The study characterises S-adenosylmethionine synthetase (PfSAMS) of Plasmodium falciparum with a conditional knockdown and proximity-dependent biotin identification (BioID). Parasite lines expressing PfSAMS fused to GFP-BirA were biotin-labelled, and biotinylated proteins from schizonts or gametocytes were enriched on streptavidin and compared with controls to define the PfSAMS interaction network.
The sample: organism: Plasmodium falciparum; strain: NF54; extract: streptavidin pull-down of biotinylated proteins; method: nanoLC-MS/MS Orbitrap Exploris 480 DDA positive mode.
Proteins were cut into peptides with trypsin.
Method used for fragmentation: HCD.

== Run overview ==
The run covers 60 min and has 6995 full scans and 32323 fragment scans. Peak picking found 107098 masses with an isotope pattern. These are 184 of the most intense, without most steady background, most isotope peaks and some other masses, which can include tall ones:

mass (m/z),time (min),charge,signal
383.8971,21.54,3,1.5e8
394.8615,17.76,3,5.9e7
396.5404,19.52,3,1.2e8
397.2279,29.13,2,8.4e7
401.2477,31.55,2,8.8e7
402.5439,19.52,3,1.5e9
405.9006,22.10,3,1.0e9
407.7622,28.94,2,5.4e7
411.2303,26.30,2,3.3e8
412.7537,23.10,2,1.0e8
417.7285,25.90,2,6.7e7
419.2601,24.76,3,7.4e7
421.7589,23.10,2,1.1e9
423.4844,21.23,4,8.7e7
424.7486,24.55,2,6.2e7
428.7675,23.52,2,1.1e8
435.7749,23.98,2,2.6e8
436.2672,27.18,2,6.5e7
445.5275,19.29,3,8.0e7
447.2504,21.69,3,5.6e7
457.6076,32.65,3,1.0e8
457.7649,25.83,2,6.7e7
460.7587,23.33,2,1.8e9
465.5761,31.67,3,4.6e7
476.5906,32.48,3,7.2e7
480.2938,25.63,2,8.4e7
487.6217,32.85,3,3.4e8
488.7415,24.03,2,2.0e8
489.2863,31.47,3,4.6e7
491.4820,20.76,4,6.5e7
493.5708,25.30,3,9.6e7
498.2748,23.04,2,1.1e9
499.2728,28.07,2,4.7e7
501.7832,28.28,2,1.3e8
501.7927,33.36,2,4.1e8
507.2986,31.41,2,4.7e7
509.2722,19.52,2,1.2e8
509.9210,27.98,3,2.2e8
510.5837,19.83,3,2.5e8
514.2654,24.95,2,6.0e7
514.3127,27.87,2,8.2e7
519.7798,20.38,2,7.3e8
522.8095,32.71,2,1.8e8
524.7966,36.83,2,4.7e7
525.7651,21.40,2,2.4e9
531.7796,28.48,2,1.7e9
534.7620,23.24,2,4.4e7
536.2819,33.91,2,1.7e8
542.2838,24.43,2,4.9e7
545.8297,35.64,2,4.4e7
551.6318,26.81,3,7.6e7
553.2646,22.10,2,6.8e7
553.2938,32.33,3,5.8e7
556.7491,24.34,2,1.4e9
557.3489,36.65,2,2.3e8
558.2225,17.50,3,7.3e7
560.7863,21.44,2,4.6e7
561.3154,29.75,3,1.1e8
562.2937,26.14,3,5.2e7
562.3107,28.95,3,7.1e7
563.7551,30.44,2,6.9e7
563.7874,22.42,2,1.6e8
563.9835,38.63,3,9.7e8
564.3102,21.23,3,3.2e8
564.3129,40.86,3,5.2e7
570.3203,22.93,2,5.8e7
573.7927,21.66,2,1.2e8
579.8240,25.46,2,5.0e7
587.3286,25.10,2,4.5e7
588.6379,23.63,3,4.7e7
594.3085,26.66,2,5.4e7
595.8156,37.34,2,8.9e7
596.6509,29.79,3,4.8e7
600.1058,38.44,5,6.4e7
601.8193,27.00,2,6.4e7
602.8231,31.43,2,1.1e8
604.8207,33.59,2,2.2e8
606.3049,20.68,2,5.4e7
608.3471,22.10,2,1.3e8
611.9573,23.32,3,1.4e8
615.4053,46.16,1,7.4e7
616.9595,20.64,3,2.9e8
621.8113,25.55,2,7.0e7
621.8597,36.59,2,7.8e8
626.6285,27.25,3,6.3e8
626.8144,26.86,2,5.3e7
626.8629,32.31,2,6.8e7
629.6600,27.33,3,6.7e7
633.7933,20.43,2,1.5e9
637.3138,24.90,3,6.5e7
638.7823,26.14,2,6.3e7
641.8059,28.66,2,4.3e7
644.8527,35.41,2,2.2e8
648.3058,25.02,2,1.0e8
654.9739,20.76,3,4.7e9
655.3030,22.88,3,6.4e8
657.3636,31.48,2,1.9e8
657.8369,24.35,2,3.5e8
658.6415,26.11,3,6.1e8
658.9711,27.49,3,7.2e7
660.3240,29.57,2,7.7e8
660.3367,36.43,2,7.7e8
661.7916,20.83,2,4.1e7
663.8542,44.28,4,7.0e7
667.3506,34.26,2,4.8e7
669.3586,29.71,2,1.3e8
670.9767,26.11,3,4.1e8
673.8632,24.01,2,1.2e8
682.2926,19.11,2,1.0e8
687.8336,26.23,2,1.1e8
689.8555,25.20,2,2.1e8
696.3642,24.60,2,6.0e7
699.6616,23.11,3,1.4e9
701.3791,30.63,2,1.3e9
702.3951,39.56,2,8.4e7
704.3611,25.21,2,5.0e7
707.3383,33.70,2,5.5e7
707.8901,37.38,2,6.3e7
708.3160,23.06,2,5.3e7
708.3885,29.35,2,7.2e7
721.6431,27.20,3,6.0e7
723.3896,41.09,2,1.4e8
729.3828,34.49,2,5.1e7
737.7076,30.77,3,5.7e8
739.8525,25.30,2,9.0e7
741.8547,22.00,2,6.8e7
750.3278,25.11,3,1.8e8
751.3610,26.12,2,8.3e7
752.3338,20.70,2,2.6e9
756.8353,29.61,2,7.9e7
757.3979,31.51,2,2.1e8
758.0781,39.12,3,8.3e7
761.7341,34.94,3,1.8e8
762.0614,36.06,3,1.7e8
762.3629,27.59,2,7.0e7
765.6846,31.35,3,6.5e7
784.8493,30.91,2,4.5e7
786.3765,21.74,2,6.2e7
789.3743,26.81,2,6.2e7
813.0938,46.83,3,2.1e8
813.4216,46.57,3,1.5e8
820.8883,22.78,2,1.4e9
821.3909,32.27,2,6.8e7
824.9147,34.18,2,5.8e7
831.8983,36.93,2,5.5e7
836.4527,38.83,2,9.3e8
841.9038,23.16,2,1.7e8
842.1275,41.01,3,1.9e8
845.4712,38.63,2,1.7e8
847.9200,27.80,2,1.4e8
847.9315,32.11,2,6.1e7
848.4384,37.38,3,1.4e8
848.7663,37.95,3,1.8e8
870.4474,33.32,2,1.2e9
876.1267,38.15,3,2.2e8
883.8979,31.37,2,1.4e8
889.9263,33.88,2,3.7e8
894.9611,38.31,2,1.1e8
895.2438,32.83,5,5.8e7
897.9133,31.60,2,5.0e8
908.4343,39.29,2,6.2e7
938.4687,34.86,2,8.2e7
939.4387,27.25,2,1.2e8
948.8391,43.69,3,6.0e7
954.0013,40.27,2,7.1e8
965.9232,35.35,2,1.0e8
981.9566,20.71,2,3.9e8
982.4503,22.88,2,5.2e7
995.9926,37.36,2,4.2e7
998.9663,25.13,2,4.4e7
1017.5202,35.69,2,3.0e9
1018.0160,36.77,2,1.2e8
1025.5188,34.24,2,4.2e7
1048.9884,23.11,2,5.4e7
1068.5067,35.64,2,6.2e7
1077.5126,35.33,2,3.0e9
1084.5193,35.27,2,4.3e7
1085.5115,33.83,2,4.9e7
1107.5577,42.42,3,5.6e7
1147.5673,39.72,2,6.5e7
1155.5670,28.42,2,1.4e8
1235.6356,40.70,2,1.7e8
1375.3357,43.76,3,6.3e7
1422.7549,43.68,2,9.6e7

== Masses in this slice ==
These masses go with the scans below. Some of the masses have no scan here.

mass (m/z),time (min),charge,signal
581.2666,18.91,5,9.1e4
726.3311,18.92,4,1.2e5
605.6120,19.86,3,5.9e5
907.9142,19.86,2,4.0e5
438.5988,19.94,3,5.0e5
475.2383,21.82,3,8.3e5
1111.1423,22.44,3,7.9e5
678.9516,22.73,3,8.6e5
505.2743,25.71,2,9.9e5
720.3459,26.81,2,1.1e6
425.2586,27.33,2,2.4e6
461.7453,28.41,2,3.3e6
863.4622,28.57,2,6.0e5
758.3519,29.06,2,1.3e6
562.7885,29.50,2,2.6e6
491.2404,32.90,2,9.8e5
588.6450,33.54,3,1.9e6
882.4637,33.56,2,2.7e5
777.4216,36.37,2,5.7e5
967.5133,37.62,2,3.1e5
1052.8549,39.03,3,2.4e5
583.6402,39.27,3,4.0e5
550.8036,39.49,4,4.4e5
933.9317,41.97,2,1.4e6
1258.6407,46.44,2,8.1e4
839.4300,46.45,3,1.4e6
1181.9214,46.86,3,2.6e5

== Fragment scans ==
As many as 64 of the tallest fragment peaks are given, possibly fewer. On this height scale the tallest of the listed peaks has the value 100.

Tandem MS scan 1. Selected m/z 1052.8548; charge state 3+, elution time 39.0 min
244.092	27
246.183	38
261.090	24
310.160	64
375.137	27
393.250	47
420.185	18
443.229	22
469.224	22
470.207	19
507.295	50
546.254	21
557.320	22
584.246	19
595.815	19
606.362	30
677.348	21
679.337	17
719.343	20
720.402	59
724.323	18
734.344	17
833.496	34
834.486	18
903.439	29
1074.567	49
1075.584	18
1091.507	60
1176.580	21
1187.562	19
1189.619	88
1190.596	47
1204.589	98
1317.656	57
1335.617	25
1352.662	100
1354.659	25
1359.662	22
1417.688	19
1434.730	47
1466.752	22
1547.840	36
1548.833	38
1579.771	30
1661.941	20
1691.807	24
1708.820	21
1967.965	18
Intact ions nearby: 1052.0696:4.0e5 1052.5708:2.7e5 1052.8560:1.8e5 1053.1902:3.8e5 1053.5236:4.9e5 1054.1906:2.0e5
Annotation: y2 = 246.18, y3 = 393.25, y4 = 507.30, y5 = 606.36, y6 = 720.40, y7 = 1074.57, y8 = 1189.62, y9 = 1352.66, y11 = 1579.77, y12 = 1708.82, b6 = 719.34, b9 = 1091.51, b9++ = 546.25, b10 = 1204.59, b11 = 1317.66, b14 = 1691.81, b16 = 1967.97, y9-NH3 = 1335.62, b10-NH3 = 1187.56, NE internal = 244.09, ME internal = 261.09, MEN internal = 375.14, K[Biotin]N internal = 469.22, DK[Biotin] internal = 470.21, DK[Biotin]N internal = 584.25
Best candidate: LSNEQFKEDIIMENLYDK[Biotin]NVNFVK, probability 0.90

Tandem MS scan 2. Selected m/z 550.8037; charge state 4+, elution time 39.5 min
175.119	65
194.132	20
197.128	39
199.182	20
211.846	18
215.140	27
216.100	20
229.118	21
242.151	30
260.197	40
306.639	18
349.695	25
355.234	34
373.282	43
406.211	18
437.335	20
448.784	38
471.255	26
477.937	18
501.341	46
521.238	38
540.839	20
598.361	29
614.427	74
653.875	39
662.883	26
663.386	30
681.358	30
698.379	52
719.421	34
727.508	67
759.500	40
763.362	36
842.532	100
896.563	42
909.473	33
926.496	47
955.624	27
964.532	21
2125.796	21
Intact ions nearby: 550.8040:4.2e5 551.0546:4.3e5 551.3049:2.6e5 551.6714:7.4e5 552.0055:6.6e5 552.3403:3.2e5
Annotation: y2 = 260.20, y7 = 759.50, y8 = 896.56, y8++ = 448.78, y10++ = 540.84, y11++ = 598.36, y12++ = 662.88, y13++ = 719.42, b3 = 406.21, b4 = 521.24, b6 = 763.36, y12-H2O++ = 653.88, y12++ iso1 = 663.39
Best candidate: YNKDIEIEDAIHTAILTLK, probability 0.98
Another precursor seems to contribute: IKDNLNLDLIQIIK, charge 3, m/z 551.67; its peaks: y3 = 373.28, b4 = 471.26, y4 = 501.34, y5 = 614.43, y6 = 727.51, b8 = 926.50, y8 = 955.62

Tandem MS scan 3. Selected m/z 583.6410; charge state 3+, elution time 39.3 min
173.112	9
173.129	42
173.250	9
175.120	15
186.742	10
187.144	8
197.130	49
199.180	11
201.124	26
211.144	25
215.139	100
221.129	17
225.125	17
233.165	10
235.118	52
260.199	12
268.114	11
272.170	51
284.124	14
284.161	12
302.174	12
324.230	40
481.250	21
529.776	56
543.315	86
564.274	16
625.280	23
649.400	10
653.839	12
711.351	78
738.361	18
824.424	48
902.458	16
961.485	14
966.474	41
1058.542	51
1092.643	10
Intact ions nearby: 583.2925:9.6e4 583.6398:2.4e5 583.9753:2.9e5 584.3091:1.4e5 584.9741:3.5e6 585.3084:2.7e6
Annotation: y1 = 175.12, y2 = 272.17, y4 = 564.27, y5 = 711.35, y6 = 824.42, y7 = 961.49, y7++ = 481.25, y8 = 1058.54, y8++ = 529.78, y10++ = 653.84, b2-H2O = 225.13, a2 = 215.14, a3 = 302.17, LS-CO internal = 173.13, LS internal = 201.12, PH internal = 235.12
Best candidate: ELSLTFPHIFYEPR, probability 0.99

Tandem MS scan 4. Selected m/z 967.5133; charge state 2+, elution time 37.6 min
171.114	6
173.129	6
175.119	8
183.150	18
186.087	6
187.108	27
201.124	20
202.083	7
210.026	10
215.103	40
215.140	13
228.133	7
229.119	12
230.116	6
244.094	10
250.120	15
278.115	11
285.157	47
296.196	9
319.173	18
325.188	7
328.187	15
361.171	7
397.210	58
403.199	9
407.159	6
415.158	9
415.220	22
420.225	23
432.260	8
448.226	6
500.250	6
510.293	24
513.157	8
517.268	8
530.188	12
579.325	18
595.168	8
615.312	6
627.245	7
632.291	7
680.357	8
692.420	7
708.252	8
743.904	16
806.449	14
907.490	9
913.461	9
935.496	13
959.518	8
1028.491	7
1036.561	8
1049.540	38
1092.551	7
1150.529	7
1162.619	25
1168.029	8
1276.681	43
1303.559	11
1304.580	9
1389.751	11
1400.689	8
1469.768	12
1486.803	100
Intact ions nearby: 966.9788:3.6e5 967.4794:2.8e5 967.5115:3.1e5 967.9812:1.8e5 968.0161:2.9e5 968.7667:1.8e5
Annotation: y1 = 175.12, y3 = 319.17, y4 = 432.26, y5 = 579.33, y6 = 692.42, y7 = 806.45, y8 = 935.50, y9 = 1049.54, y10 = 1162.62, y11 = 1276.68, y12 = 1389.75, y13 = 1486.80, y13++ = 743.90, b2 = 171.11, b3 = 285.16, b4 = 448.23, y13-NH3 = 1469.77, a4 = 420.23, IN internal = 228.13, NE internal = 244.09, NY-CO internal = 250.12, NY internal = 278.12, PIN internal = 325.19
Best candidate: IGNYPINLNENIFIGSR, probability 0.99

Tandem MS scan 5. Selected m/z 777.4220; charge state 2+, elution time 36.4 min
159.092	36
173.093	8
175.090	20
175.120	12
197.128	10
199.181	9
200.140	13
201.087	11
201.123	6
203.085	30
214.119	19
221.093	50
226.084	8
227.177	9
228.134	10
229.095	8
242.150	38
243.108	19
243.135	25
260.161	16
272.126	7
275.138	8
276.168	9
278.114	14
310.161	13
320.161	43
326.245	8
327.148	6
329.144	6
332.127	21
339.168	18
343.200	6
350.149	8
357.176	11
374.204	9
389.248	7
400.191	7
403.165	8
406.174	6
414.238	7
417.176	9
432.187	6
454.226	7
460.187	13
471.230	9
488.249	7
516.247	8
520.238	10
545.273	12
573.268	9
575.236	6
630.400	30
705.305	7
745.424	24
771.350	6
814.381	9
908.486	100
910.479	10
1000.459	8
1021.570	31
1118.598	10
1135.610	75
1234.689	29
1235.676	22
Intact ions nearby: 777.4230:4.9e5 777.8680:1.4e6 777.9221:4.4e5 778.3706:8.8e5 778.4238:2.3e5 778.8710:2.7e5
Annotation: y1 = 175.12, y2 = 276.17, y3 = 389.25, y5 = 630.40, y6 = 745.42, y7 = 908.49, y8 = 1021.57, y9 = 1135.61, y10 = 1234.69, b2 = 221.09, b3 = 320.16, y9-NH3 = 1118.60, b2-H2O = 203.09, b5-NH3 = 516.25, II-CO internal = 199.18, NI-CO internal = 200.14, VN internal = 214.12, II internal = 227.18, NI internal = 228.13, QI internal = 242.15, DQI internal = 357.18, IYDQ internal = 520.24
Best candidate: YGVVNIYDQIITR, probability 0.99

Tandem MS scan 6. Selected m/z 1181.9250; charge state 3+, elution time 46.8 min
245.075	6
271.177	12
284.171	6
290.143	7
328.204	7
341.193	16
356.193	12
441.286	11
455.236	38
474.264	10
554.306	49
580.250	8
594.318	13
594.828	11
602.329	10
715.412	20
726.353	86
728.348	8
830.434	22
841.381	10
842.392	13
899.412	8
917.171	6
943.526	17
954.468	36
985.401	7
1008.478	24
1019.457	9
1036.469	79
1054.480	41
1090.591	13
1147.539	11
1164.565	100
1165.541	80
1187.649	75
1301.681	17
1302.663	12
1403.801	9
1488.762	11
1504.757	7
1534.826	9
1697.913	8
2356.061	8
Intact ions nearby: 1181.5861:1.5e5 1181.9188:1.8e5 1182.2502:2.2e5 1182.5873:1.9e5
Annotation: y2 = 290.14, y4 = 474.26, y5 = 602.33, y6 = 715.41, y7 = 830.43, y8 = 943.53, y9 = 1090.59, y10 = 1187.65, y10++ = 594.32, y11 = 1301.68, b5 = 356.19, b22 = 2356.06
Best candidate: AGGLGINLTAANHVIMYDEDWNPFIDLQAIDR at M+1, probability 0.85; none of these, probability 0.15

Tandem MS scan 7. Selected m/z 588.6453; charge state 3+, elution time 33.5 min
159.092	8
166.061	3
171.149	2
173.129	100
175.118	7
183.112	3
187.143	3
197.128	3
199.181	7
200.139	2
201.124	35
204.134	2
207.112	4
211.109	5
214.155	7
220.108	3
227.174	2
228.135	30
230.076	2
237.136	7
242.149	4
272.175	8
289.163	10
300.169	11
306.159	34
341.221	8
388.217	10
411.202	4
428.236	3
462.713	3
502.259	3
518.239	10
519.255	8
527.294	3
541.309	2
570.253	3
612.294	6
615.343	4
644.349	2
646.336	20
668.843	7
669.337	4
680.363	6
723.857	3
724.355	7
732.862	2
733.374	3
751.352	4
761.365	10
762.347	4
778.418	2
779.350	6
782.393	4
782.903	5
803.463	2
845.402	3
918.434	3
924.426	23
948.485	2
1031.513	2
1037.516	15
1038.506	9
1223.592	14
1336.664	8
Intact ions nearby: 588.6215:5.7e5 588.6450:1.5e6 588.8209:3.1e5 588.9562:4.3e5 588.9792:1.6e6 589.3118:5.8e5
Annotation: y1 = 175.12, y2 = 306.16, y4 = 518.24, y5 = 646.34, y6 = 761.37, y7 = 924.43, y7++ = 462.71, y8 = 1037.52, y8++ = 519.26, y9 = 1223.59, y9++ = 612.29, y10 = 1336.66, y10++ = 668.84, y11++ = 732.86, y12++ = 782.39, b2 = 201.12, y11-H2O++ = 723.86, y11-NH3++ = 724.36, b2-H2O = 183.11, b10-NH3++ = 615.34, a2 = 173.13, VQ-CO internal = 200.14, QI-CO internal = 214.16, VQ internal = 228.14, QI internal = 242.15, IW-CO internal = 272.18, IW internal = 300.17, VQI internal = 341.22, VQIW internal = 527.29, QIWL internal = 541.31, immonium W = 159.09
Best candidate: TVVQIWLYDKPDMR, probability 0.99

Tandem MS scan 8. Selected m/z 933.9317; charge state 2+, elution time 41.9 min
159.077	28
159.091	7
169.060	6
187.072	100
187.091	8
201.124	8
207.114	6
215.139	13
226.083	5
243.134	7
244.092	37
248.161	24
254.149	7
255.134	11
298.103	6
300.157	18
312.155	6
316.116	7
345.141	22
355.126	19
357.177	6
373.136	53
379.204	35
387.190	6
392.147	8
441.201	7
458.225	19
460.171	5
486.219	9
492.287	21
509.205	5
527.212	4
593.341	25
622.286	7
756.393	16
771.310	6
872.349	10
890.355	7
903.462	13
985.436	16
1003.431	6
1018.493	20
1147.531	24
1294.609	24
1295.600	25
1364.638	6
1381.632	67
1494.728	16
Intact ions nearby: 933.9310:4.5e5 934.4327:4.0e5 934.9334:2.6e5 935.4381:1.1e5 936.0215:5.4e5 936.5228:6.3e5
Annotation: y2 = 248.16, y3 = 379.20, y4 = 492.29, y5 = 593.34, y6 = 756.39, y7 = 903.46, y8 = 1018.49, y9 = 1147.53, y10 = 1294.61, y11 = 1381.63, y12 = 1494.73, b2 = 187.07, b3 = 244.09, b4 = 373.14, b5 = 486.22, b2-H2O = 169.06, b3-H2O = 226.08, b4-H2O = 355.13, a2 = 159.08, a4 = 345.14, a5 = 458.23, IS internal = 201.12, TI internal = 215.14, EI internal = 243.13, EGE-H2O internal = 298.10, GEI internal = 300.16, EGE internal = 316.12, GEIS internal = 387.19, FED internal = 392.15, DFYT internal = 527.21
Best candidate: GEGEISFEDFYTIMTK, probability 0.99

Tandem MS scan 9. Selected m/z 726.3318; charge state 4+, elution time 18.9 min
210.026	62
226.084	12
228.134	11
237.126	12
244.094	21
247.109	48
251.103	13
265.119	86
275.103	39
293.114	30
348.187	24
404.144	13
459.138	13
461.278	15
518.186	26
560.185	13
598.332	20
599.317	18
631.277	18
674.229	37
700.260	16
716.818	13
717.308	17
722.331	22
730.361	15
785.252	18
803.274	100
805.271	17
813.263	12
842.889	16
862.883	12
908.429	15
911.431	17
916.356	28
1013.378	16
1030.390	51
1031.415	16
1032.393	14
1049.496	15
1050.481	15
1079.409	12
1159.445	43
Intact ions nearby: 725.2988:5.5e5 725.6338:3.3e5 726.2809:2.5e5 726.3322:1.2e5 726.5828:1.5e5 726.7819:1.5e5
Annotation: y3 = 348.19, y4 = 461.28, y5 = 598.33, y14++ = 842.89, y15++ = 908.43, b5 = 599.32, b6 = 730.36
Best candidate: KQNVEMNDQMDEQKEDDNIHISNK, probability 0.90

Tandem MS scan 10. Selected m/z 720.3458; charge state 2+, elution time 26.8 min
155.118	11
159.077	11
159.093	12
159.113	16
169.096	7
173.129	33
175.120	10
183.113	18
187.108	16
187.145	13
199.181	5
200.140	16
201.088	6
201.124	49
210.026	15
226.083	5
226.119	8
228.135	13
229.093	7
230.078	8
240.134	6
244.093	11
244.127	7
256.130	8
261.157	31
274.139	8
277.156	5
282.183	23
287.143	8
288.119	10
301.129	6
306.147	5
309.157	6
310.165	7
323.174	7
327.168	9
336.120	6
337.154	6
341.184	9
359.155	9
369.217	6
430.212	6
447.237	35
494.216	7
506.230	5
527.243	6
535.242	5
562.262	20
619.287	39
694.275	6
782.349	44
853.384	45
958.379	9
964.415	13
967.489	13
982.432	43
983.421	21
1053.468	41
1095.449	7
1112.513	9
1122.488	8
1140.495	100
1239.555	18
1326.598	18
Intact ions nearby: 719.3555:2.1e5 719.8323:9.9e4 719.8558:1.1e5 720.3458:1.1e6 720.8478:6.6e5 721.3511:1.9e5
Annotation: y2 = 261.16, y3 = 447.24, y4 = 562.26, y5 = 619.29, y6 = 782.35, y7 = 853.38, y8 = 982.43, y9 = 1053.47, y9++ = 527.24, y10 = 1140.50, y11 = 1239.56, y12 = 1326.60, b2 = 201.12, y2-NH3 = 244.13, y3-NH3 = 430.21, y8-H2O = 964.42, y10-H2O = 1122.49, b2-H2O = 183.11, b3-H2O = 282.18, b4-H2O = 369.22, a2 = 173.13, SA internal = 159.08, SV-CO internal = 159.11, SV-H2O internal = 169.10, SV internal = 187.11, AE internal = 201.09, SVS-H2O internal = 256.13, SVS internal = 274.14, SAE internal = 288.12, WN internal = 301.13, YGD internal = 336.12, SAEA internal = 359.16, immonium W = 159.09
Best candidate: LSVSAEAYGDWNK, probability 0.99

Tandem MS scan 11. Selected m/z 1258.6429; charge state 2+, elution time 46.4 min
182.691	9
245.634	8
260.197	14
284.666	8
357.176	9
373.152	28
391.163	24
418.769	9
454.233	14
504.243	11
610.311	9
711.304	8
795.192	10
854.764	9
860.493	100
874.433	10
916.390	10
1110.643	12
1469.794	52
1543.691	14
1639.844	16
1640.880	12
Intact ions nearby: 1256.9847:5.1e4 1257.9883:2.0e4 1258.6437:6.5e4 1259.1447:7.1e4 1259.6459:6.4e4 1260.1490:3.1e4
Annotation: y2 = 260.20, y7 = 860.49, y9 = 1110.64, y12 = 1469.79, b3 = 391.16, b4 = 504.24, b13 = 1543.69, b3-H2O = 373.15, b8-H2O = 916.39, ENL internal = 357.18, IPEN internal = 454.23
Best candidate: EFNLQNMGLPDFHIPENLFLK, probability 0.90

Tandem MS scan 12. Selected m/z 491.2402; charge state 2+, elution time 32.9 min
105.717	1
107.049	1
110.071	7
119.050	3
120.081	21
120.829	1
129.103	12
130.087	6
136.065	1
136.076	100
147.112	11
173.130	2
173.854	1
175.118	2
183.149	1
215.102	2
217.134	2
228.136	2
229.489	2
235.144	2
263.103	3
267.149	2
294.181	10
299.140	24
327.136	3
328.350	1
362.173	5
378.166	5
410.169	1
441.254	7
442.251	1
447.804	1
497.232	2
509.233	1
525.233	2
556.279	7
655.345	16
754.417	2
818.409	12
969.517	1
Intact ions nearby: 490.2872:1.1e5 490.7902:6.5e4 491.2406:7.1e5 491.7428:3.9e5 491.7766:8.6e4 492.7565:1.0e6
Annotation: y1 = 147.11, y2 = 294.18, y3 = 441.25, y4 = 556.28, y5 = 655.35, y6 = 818.41, b2 = 327.14, y1-H2O = 129.10, y1-NH3 = 130.09, a2 = 299.14, VD internal = 215.10, DF internal = 263.10, VDF internal = 362.17, YVD internal = 378.17, DFF internal = 410.17, YVDF internal = 525.23, immonium F = 120.08, immonium Y = 136.08
Best candidate: YYVDFFK, probability 0.99

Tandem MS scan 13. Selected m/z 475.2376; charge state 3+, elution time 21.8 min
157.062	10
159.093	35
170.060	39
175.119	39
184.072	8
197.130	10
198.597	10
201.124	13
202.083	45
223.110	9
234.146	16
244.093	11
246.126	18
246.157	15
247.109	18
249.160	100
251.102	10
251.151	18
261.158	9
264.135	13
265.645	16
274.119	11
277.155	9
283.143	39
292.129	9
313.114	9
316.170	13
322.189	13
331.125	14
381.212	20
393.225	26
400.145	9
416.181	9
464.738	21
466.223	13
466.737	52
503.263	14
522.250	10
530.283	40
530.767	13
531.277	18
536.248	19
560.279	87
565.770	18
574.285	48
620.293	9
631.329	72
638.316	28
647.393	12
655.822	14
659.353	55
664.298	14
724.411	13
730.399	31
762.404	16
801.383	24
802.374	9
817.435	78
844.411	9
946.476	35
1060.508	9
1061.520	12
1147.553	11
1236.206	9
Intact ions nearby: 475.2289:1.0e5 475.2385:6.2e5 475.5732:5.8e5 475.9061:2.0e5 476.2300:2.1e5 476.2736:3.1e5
Annotation: y1 = 175.12, y2 = 322.19, y3 = 393.23, y4 = 530.28, y4++ = 265.65, y5 = 631.33, y5++ = 316.17, y6 = 730.40, y7 = 817.44, y8 = 946.48, y9 = 1060.51, y9++ = 530.77, y10 = 1147.55, y10++ = 574.29, y11++ = 655.82, b2 = 277.16, y8-H2O++ = 464.74, y9-NH3++ = 522.25, y10-NH3++ = 565.77, a2 = 249.16, SN-H2O internal = 184.07, VT internal = 201.12, SN internal = 202.08, YS-CO internal = 223.11, NE internal = 244.09, YS internal = 251.10, SNE-H2O internal = 313.11, SNE internal = 331.13
Best candidate: LYSNESVTHAFR, probability 0.99

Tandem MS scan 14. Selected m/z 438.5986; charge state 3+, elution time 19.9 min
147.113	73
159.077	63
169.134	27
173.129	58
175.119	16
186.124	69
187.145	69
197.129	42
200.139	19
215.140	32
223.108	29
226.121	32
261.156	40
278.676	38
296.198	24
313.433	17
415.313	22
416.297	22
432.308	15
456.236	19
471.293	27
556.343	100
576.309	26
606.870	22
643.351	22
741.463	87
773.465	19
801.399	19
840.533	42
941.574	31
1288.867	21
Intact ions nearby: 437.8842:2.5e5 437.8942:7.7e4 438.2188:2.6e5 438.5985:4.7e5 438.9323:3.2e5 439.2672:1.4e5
Annotation: y1 = 147.11, y2 = 261.16, y5 = 556.34, y5++ = 278.68, y7 = 741.46, y8 = 840.53, y9 = 941.57, y9++ = 471.29, y12++ = 606.87, b2 = 159.08, PV-CO internal = 169.13, GK internal = 186.12, TL-CO internal = 187.15, PV internal = 197.13, TL internal = 215.14, PVV internal = 296.20
Best candidate: TGTLTVGKPVVNK, probability 0.99

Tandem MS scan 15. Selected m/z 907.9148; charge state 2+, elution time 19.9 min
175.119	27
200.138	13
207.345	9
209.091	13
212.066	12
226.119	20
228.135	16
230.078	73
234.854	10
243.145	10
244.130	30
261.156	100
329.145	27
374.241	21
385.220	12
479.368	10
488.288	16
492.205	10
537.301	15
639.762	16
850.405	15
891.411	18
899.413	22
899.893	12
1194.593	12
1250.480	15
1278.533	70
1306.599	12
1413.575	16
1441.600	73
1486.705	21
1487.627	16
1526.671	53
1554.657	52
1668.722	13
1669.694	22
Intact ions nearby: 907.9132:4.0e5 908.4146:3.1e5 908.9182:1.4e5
Annotation: y2 = 261.16, y3 = 374.24, y4 = 537.30, y9 = 1194.59, y11 = 1486.71, y13++ = 850.41, b2 = 230.08, b3 = 329.15, b4 = 492.21, b10 = 1278.53, b10++ = 639.76, b11 = 1441.60, b12 = 1554.66, b13 = 1668.72, y2-H2O = 243.15, y2-NH3 = 244.13, y7-H2O = 891.41, y10-NH3 = 1306.60, b2-H2O = 212.07, a12 = 1526.67, precursor-NH3++ = 899.41, IN-CO internal = 200.14, IN internal = 228.14
Best candidate: DNVYEERENEYINK, probability 0.99

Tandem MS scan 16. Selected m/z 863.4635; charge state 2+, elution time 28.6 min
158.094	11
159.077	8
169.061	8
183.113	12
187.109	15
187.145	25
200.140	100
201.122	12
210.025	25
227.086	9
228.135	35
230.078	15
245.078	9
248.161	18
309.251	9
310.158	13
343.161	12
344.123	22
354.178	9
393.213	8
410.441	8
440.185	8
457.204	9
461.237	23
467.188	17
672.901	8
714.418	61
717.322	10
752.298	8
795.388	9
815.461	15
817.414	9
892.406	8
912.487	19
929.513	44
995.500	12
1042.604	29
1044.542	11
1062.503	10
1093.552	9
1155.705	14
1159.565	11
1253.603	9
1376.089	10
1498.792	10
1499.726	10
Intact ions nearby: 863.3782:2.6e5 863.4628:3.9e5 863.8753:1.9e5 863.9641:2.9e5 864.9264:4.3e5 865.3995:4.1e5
Annotation: y2 = 248.16, y6 = 714.42, y7 = 815.46, y8 = 929.51, y9 = 1042.60, y13 = 1498.79, b2 = 228.14, y8-NH3 = 912.49, a2 = 200.14, ND internal = 230.08, NDL internal = 343.16, NND internal = 344.12, PQQ internal = 354.18, INND internal = 457.20
Best candidate: NINNDLLNTPQQITK, probability 0.90

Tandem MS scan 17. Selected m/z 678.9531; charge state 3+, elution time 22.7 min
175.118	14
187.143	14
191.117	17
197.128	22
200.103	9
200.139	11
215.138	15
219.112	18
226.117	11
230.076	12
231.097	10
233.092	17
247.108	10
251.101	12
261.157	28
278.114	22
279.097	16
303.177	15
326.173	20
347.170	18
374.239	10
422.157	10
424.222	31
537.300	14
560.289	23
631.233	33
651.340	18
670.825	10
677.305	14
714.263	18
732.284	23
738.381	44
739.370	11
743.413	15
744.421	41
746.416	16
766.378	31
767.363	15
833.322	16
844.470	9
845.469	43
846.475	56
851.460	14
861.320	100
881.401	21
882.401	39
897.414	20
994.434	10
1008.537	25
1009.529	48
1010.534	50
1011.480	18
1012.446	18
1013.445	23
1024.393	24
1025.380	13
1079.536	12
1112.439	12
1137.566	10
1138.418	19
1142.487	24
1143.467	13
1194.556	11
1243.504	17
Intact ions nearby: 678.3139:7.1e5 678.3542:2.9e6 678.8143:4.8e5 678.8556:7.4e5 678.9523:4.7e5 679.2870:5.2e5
Annotation: y2 = 261.16, y3 = 424.22, y4 = 537.30, y5 = 651.34, y5++ = 326.17, y6 = 766.38, y7 = 897.41, b5 = 631.23, b6 = 732.28, b7 = 861.32, b8 = 1024.39, b9 = 1138.42, y8-NH3 = 994.43, b6-H2O = 714.26, b7-H2O++ = 422.16
Best candidate: DREDDTEYNMDNIYNK, probability 0.99

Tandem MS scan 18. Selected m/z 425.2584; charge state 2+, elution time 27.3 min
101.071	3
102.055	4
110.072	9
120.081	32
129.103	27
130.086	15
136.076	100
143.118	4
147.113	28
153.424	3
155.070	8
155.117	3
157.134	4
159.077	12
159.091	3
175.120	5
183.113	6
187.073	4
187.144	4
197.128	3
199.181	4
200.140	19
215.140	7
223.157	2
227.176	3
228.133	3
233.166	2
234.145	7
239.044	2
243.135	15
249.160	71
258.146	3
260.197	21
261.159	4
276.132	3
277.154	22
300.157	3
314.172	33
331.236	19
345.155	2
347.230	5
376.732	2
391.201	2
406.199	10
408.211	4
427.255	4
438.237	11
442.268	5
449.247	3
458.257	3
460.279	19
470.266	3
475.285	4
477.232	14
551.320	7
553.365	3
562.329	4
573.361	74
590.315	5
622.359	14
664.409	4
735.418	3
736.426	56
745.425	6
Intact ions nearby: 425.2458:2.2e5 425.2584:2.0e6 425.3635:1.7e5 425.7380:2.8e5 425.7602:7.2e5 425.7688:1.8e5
Annotation: y1 = 147.11, y2 = 260.20, y3 = 331.24, y4 = 460.28, y5 = 573.36, y6 = 736.43, b2 = 277.15, b5 = 590.32, y1-H2O = 129.10, y1-NH3 = 130.09, y4-H2O = 442.27, a2 = 249.16, a5 = 562.33, IE-CO internal = 215.14, IE internal = 243.14, IEA internal = 314.17, YIE internal = 406.20, IEAL internal = 427.26, YIEA internal = 477.23, immonium E = 102.06, immonium Y = 136.08
Best candidate: IYIEALK, probability 0.99
Another precursor seems to contribute: DALIGFSK, charge 2, m/z 425.74; its peaks: b2 = 187.07, y2 = 234.15, b3 = 300.16, y4 = 438.24, y5 = 551.32, y6 = 664.41

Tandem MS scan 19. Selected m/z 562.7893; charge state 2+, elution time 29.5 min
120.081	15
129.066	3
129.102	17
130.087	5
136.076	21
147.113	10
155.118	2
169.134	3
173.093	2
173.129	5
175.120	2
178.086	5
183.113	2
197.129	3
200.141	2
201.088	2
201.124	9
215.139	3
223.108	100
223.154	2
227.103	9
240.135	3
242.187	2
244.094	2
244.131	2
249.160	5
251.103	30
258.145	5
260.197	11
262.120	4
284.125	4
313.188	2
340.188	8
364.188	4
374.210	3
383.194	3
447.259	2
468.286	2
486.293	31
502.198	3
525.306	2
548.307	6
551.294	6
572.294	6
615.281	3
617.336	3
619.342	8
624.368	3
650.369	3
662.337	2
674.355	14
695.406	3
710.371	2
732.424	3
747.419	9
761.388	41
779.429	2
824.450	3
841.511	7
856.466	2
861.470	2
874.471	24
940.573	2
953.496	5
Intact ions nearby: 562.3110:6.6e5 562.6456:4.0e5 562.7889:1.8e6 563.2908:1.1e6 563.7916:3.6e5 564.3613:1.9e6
Annotation: y1 = 147.11, y2 = 260.20, y4 = 486.29, y5 = 617.34, y6 = 674.36, y7 = 761.39, y8 = 874.47, b2 = 251.10, b3 = 364.19, y1-H2O = 129.10, y1-NH3 = 130.09, y2-H2O = 242.19, y4-H2O = 468.29, y8-H2O = 856.47, a2 = 223.11, LS-CO internal = 173.13, LS-H2O internal = 183.11, LS internal = 201.12, PE internal = 227.10, LSG-H2O internal = 240.14, LSG internal = 258.15, PEL internal = 340.19, immonium Y = 136.08
Best candidate: SYLSGMPELK, probability 0.99

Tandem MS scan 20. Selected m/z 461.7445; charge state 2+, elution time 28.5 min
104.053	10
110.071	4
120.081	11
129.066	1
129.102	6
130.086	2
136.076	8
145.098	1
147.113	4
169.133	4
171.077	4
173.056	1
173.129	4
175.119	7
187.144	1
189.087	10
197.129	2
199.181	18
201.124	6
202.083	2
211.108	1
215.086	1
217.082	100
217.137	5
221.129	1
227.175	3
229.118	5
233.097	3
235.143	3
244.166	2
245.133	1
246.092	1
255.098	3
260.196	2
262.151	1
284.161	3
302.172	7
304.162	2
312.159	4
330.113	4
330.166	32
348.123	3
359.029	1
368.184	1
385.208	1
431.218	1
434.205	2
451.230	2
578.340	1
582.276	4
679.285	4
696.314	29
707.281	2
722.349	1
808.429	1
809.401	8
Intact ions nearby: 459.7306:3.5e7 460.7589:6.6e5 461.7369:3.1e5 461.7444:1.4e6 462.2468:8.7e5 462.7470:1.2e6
Annotation: y1 = 175.12, y2 = 304.16, y3 = 451.23, y4 = 582.28, y5 = 696.31, y6 = 809.40, b2 = 227.18, y3-NH3 = 434.21, y5-NH3 = 679.29, a2 = 199.18, immonium M = 104.05, immonium F = 120.08
Best candidate: IINMFER, probability 0.99

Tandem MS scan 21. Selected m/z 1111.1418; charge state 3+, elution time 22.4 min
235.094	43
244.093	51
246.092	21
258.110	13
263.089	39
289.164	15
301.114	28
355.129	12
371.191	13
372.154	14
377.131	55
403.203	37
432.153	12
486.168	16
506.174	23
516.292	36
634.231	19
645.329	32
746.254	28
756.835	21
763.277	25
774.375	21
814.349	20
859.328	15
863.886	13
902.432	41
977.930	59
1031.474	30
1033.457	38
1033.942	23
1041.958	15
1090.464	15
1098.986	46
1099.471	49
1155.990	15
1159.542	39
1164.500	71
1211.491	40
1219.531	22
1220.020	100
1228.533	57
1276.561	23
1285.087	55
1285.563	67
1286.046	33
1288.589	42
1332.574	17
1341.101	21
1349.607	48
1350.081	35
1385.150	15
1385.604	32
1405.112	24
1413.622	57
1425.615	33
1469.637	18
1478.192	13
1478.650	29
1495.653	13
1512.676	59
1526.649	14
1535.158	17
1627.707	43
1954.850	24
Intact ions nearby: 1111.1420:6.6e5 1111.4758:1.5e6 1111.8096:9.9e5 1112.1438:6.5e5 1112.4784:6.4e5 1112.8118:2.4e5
Annotation: y2 = 289.16, y3 = 403.20, y4 = 516.29, y5 = 645.33, y6 = 774.38, y7 = 902.43, y8 = 1031.47, y9 = 1159.54, y10 = 1288.59, y11 = 1425.62, y12 = 1512.68, y12++ = 756.84, y13 = 1627.71, y13++ = 814.35, y14++ = 863.89, y17 = 1954.85, y17++ = 977.93, y18++ = 1041.96, y19++ = 1098.99, y20++ = 1164.50, y21++ = 1228.53, y22++ = 1285.09, y23++ = 1349.61, y25++ = 1413.62, y27++ = 1535.16, b2 = 263.09, b3 = 377.13, b4 = 506.17, b6 = 634.23, b7 = 763.28, y12-NH3 = 1495.65, y18-NH3++ = 1033.46, y19-NH3++ = 1090.46, y20-NH3++ = 1155.99, y21-H2O++ = 1219.53, y21-NH3++ = 1220.02, y22-NH3++ = 1276.56, y23-NH3++ = 1341.10, y25-NH3++ = 1405.11, y26-NH3++ = 1469.64, y27-NH3++ = 1526.65, b7-NH3 = 746.25, b8-NH3 = 859.33, a2 = 235.09, NE internal = 244.09, MN internal = 246.09, EQ internal = 258.11, NEG internal = 301.11, EIQ internal = 371.19, NEGA internal = 372.15, MNEG internal = 432.15
Best candidate: MMNEGAEIQMNQGGNVDSHEQEQEEINNR, probability 0.99

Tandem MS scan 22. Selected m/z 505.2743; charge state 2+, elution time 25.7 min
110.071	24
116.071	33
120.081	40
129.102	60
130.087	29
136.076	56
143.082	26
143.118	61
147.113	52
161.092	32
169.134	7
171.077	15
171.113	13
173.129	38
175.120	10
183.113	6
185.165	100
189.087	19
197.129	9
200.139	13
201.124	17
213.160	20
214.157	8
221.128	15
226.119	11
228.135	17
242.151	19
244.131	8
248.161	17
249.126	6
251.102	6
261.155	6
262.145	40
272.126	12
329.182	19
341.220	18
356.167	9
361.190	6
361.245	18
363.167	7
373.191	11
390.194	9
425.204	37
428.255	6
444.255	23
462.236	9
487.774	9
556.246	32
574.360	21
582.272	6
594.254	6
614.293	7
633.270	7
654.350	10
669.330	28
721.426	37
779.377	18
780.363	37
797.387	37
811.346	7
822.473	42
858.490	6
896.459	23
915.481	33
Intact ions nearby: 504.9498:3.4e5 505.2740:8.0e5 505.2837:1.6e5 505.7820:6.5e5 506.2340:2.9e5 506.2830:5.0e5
Annotation: y1 = 147.11, y3 = 425.20, y4 = 556.25, y5 = 669.33, y6 = 797.39, y7 = 896.46, b2 = 213.16, b3 = 341.22, y1-H2O = 129.10, y1-NH3 = 130.09, y2-H2O = 244.13, y6-H2O = 779.38, y6-NH3 = 780.36, y6-H2O++ = 390.19, a2 = 185.17, QLM internal = 373.19, immonium Y = 136.08
Best candidate: IVQLMYDK, probability 0.99

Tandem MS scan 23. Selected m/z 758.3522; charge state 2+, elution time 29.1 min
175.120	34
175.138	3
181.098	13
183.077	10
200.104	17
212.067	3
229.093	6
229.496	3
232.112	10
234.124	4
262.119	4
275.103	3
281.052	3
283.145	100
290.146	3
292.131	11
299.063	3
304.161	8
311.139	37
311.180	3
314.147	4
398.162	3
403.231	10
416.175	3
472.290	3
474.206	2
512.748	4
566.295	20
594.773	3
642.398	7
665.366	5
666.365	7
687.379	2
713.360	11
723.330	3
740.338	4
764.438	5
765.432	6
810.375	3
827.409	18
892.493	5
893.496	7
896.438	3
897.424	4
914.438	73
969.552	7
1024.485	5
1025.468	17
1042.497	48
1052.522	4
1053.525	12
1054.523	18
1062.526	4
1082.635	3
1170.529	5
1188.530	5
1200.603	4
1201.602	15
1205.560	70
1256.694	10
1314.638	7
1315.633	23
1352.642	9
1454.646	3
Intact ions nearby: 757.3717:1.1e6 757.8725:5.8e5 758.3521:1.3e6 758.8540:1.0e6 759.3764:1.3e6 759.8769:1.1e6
Annotation: y1 = 175.12, y2 = 304.16, y3 = 403.23, y4 = 566.30, y5 = 713.36, y6 = 827.41, y7 = 914.44, y8 = 1042.50, y9 = 1205.56, y10 = 1352.64, b2 = 311.14, b3 = 474.21, y6-NH3 = 810.38, y8-H2O = 1024.49, y8-NH3 = 1025.47, y8-H2O++ = 512.75, y9-NH3 = 1188.53, y9-NH3++ = 594.77, a2 = 283.15, NF-CO internal = 234.12, NF internal = 262.12, YQ internal = 292.13
Best candidate: YFYQSNFYVER, probability 0.99
Another precursor seems to contribute: AQNFC[Carbamidomethyl]QVVYLDR, charge 2, m/z 756.87; its peaks: b2 = 200.10, y2 = 290.15, b3 = 314.15, y5 = 665.37, y7 = 892.49, y8 = 1052.52

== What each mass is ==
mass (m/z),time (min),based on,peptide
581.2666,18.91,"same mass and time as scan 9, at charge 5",KQNVEMNDQMDEQKEDDNIHISNK
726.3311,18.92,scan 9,KQNVEMNDQMDEQKEDDNIHISNK
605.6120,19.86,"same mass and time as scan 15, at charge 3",DNVYEERENEYINK
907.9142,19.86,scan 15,DNVYEERENEYINK
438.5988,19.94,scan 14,TGTLTVGKPVVNK
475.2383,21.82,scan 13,LYSNESVTHAFR
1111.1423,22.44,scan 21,MMNEGAEIQMNQGGNVDSHEQEQEEINNR
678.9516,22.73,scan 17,DREDDTEYNMDNIYNK
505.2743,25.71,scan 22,IVQLMYDK
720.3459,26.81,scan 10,LSVSAEAYGDWNK
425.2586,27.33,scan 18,IYIEALK
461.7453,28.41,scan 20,IINMFER
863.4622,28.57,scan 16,NINNDLLNTPQQITK
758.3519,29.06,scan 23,YFYQSNFYVER
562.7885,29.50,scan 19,SYLSGMPELK
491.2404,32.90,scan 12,YYVDFFK
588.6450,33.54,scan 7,TVVQIWLYDKPDMR
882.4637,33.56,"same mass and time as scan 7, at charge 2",TVVQIWLYDKPDMR
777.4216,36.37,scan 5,YGVVNIYDQIITR
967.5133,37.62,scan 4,IGNYPINLNENIFIGSR
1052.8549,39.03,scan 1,LSNEQFKEDIIMENLYDK[Biotin]NVNFVK
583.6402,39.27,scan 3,ELSLTFPHIFYEPR
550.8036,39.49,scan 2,YNKDIEIEDAIHTAILTLK
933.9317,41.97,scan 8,GEGEISFEDFYTIMTK
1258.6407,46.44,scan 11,EFNLQNMGLPDFHIPENLFLK
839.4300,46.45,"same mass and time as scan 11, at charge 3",EFNLQNMGLPDFHIPENLFLK
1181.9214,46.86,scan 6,AGGLGINLTAANHVIMYDEDWNPFIDLQAIDR at M+1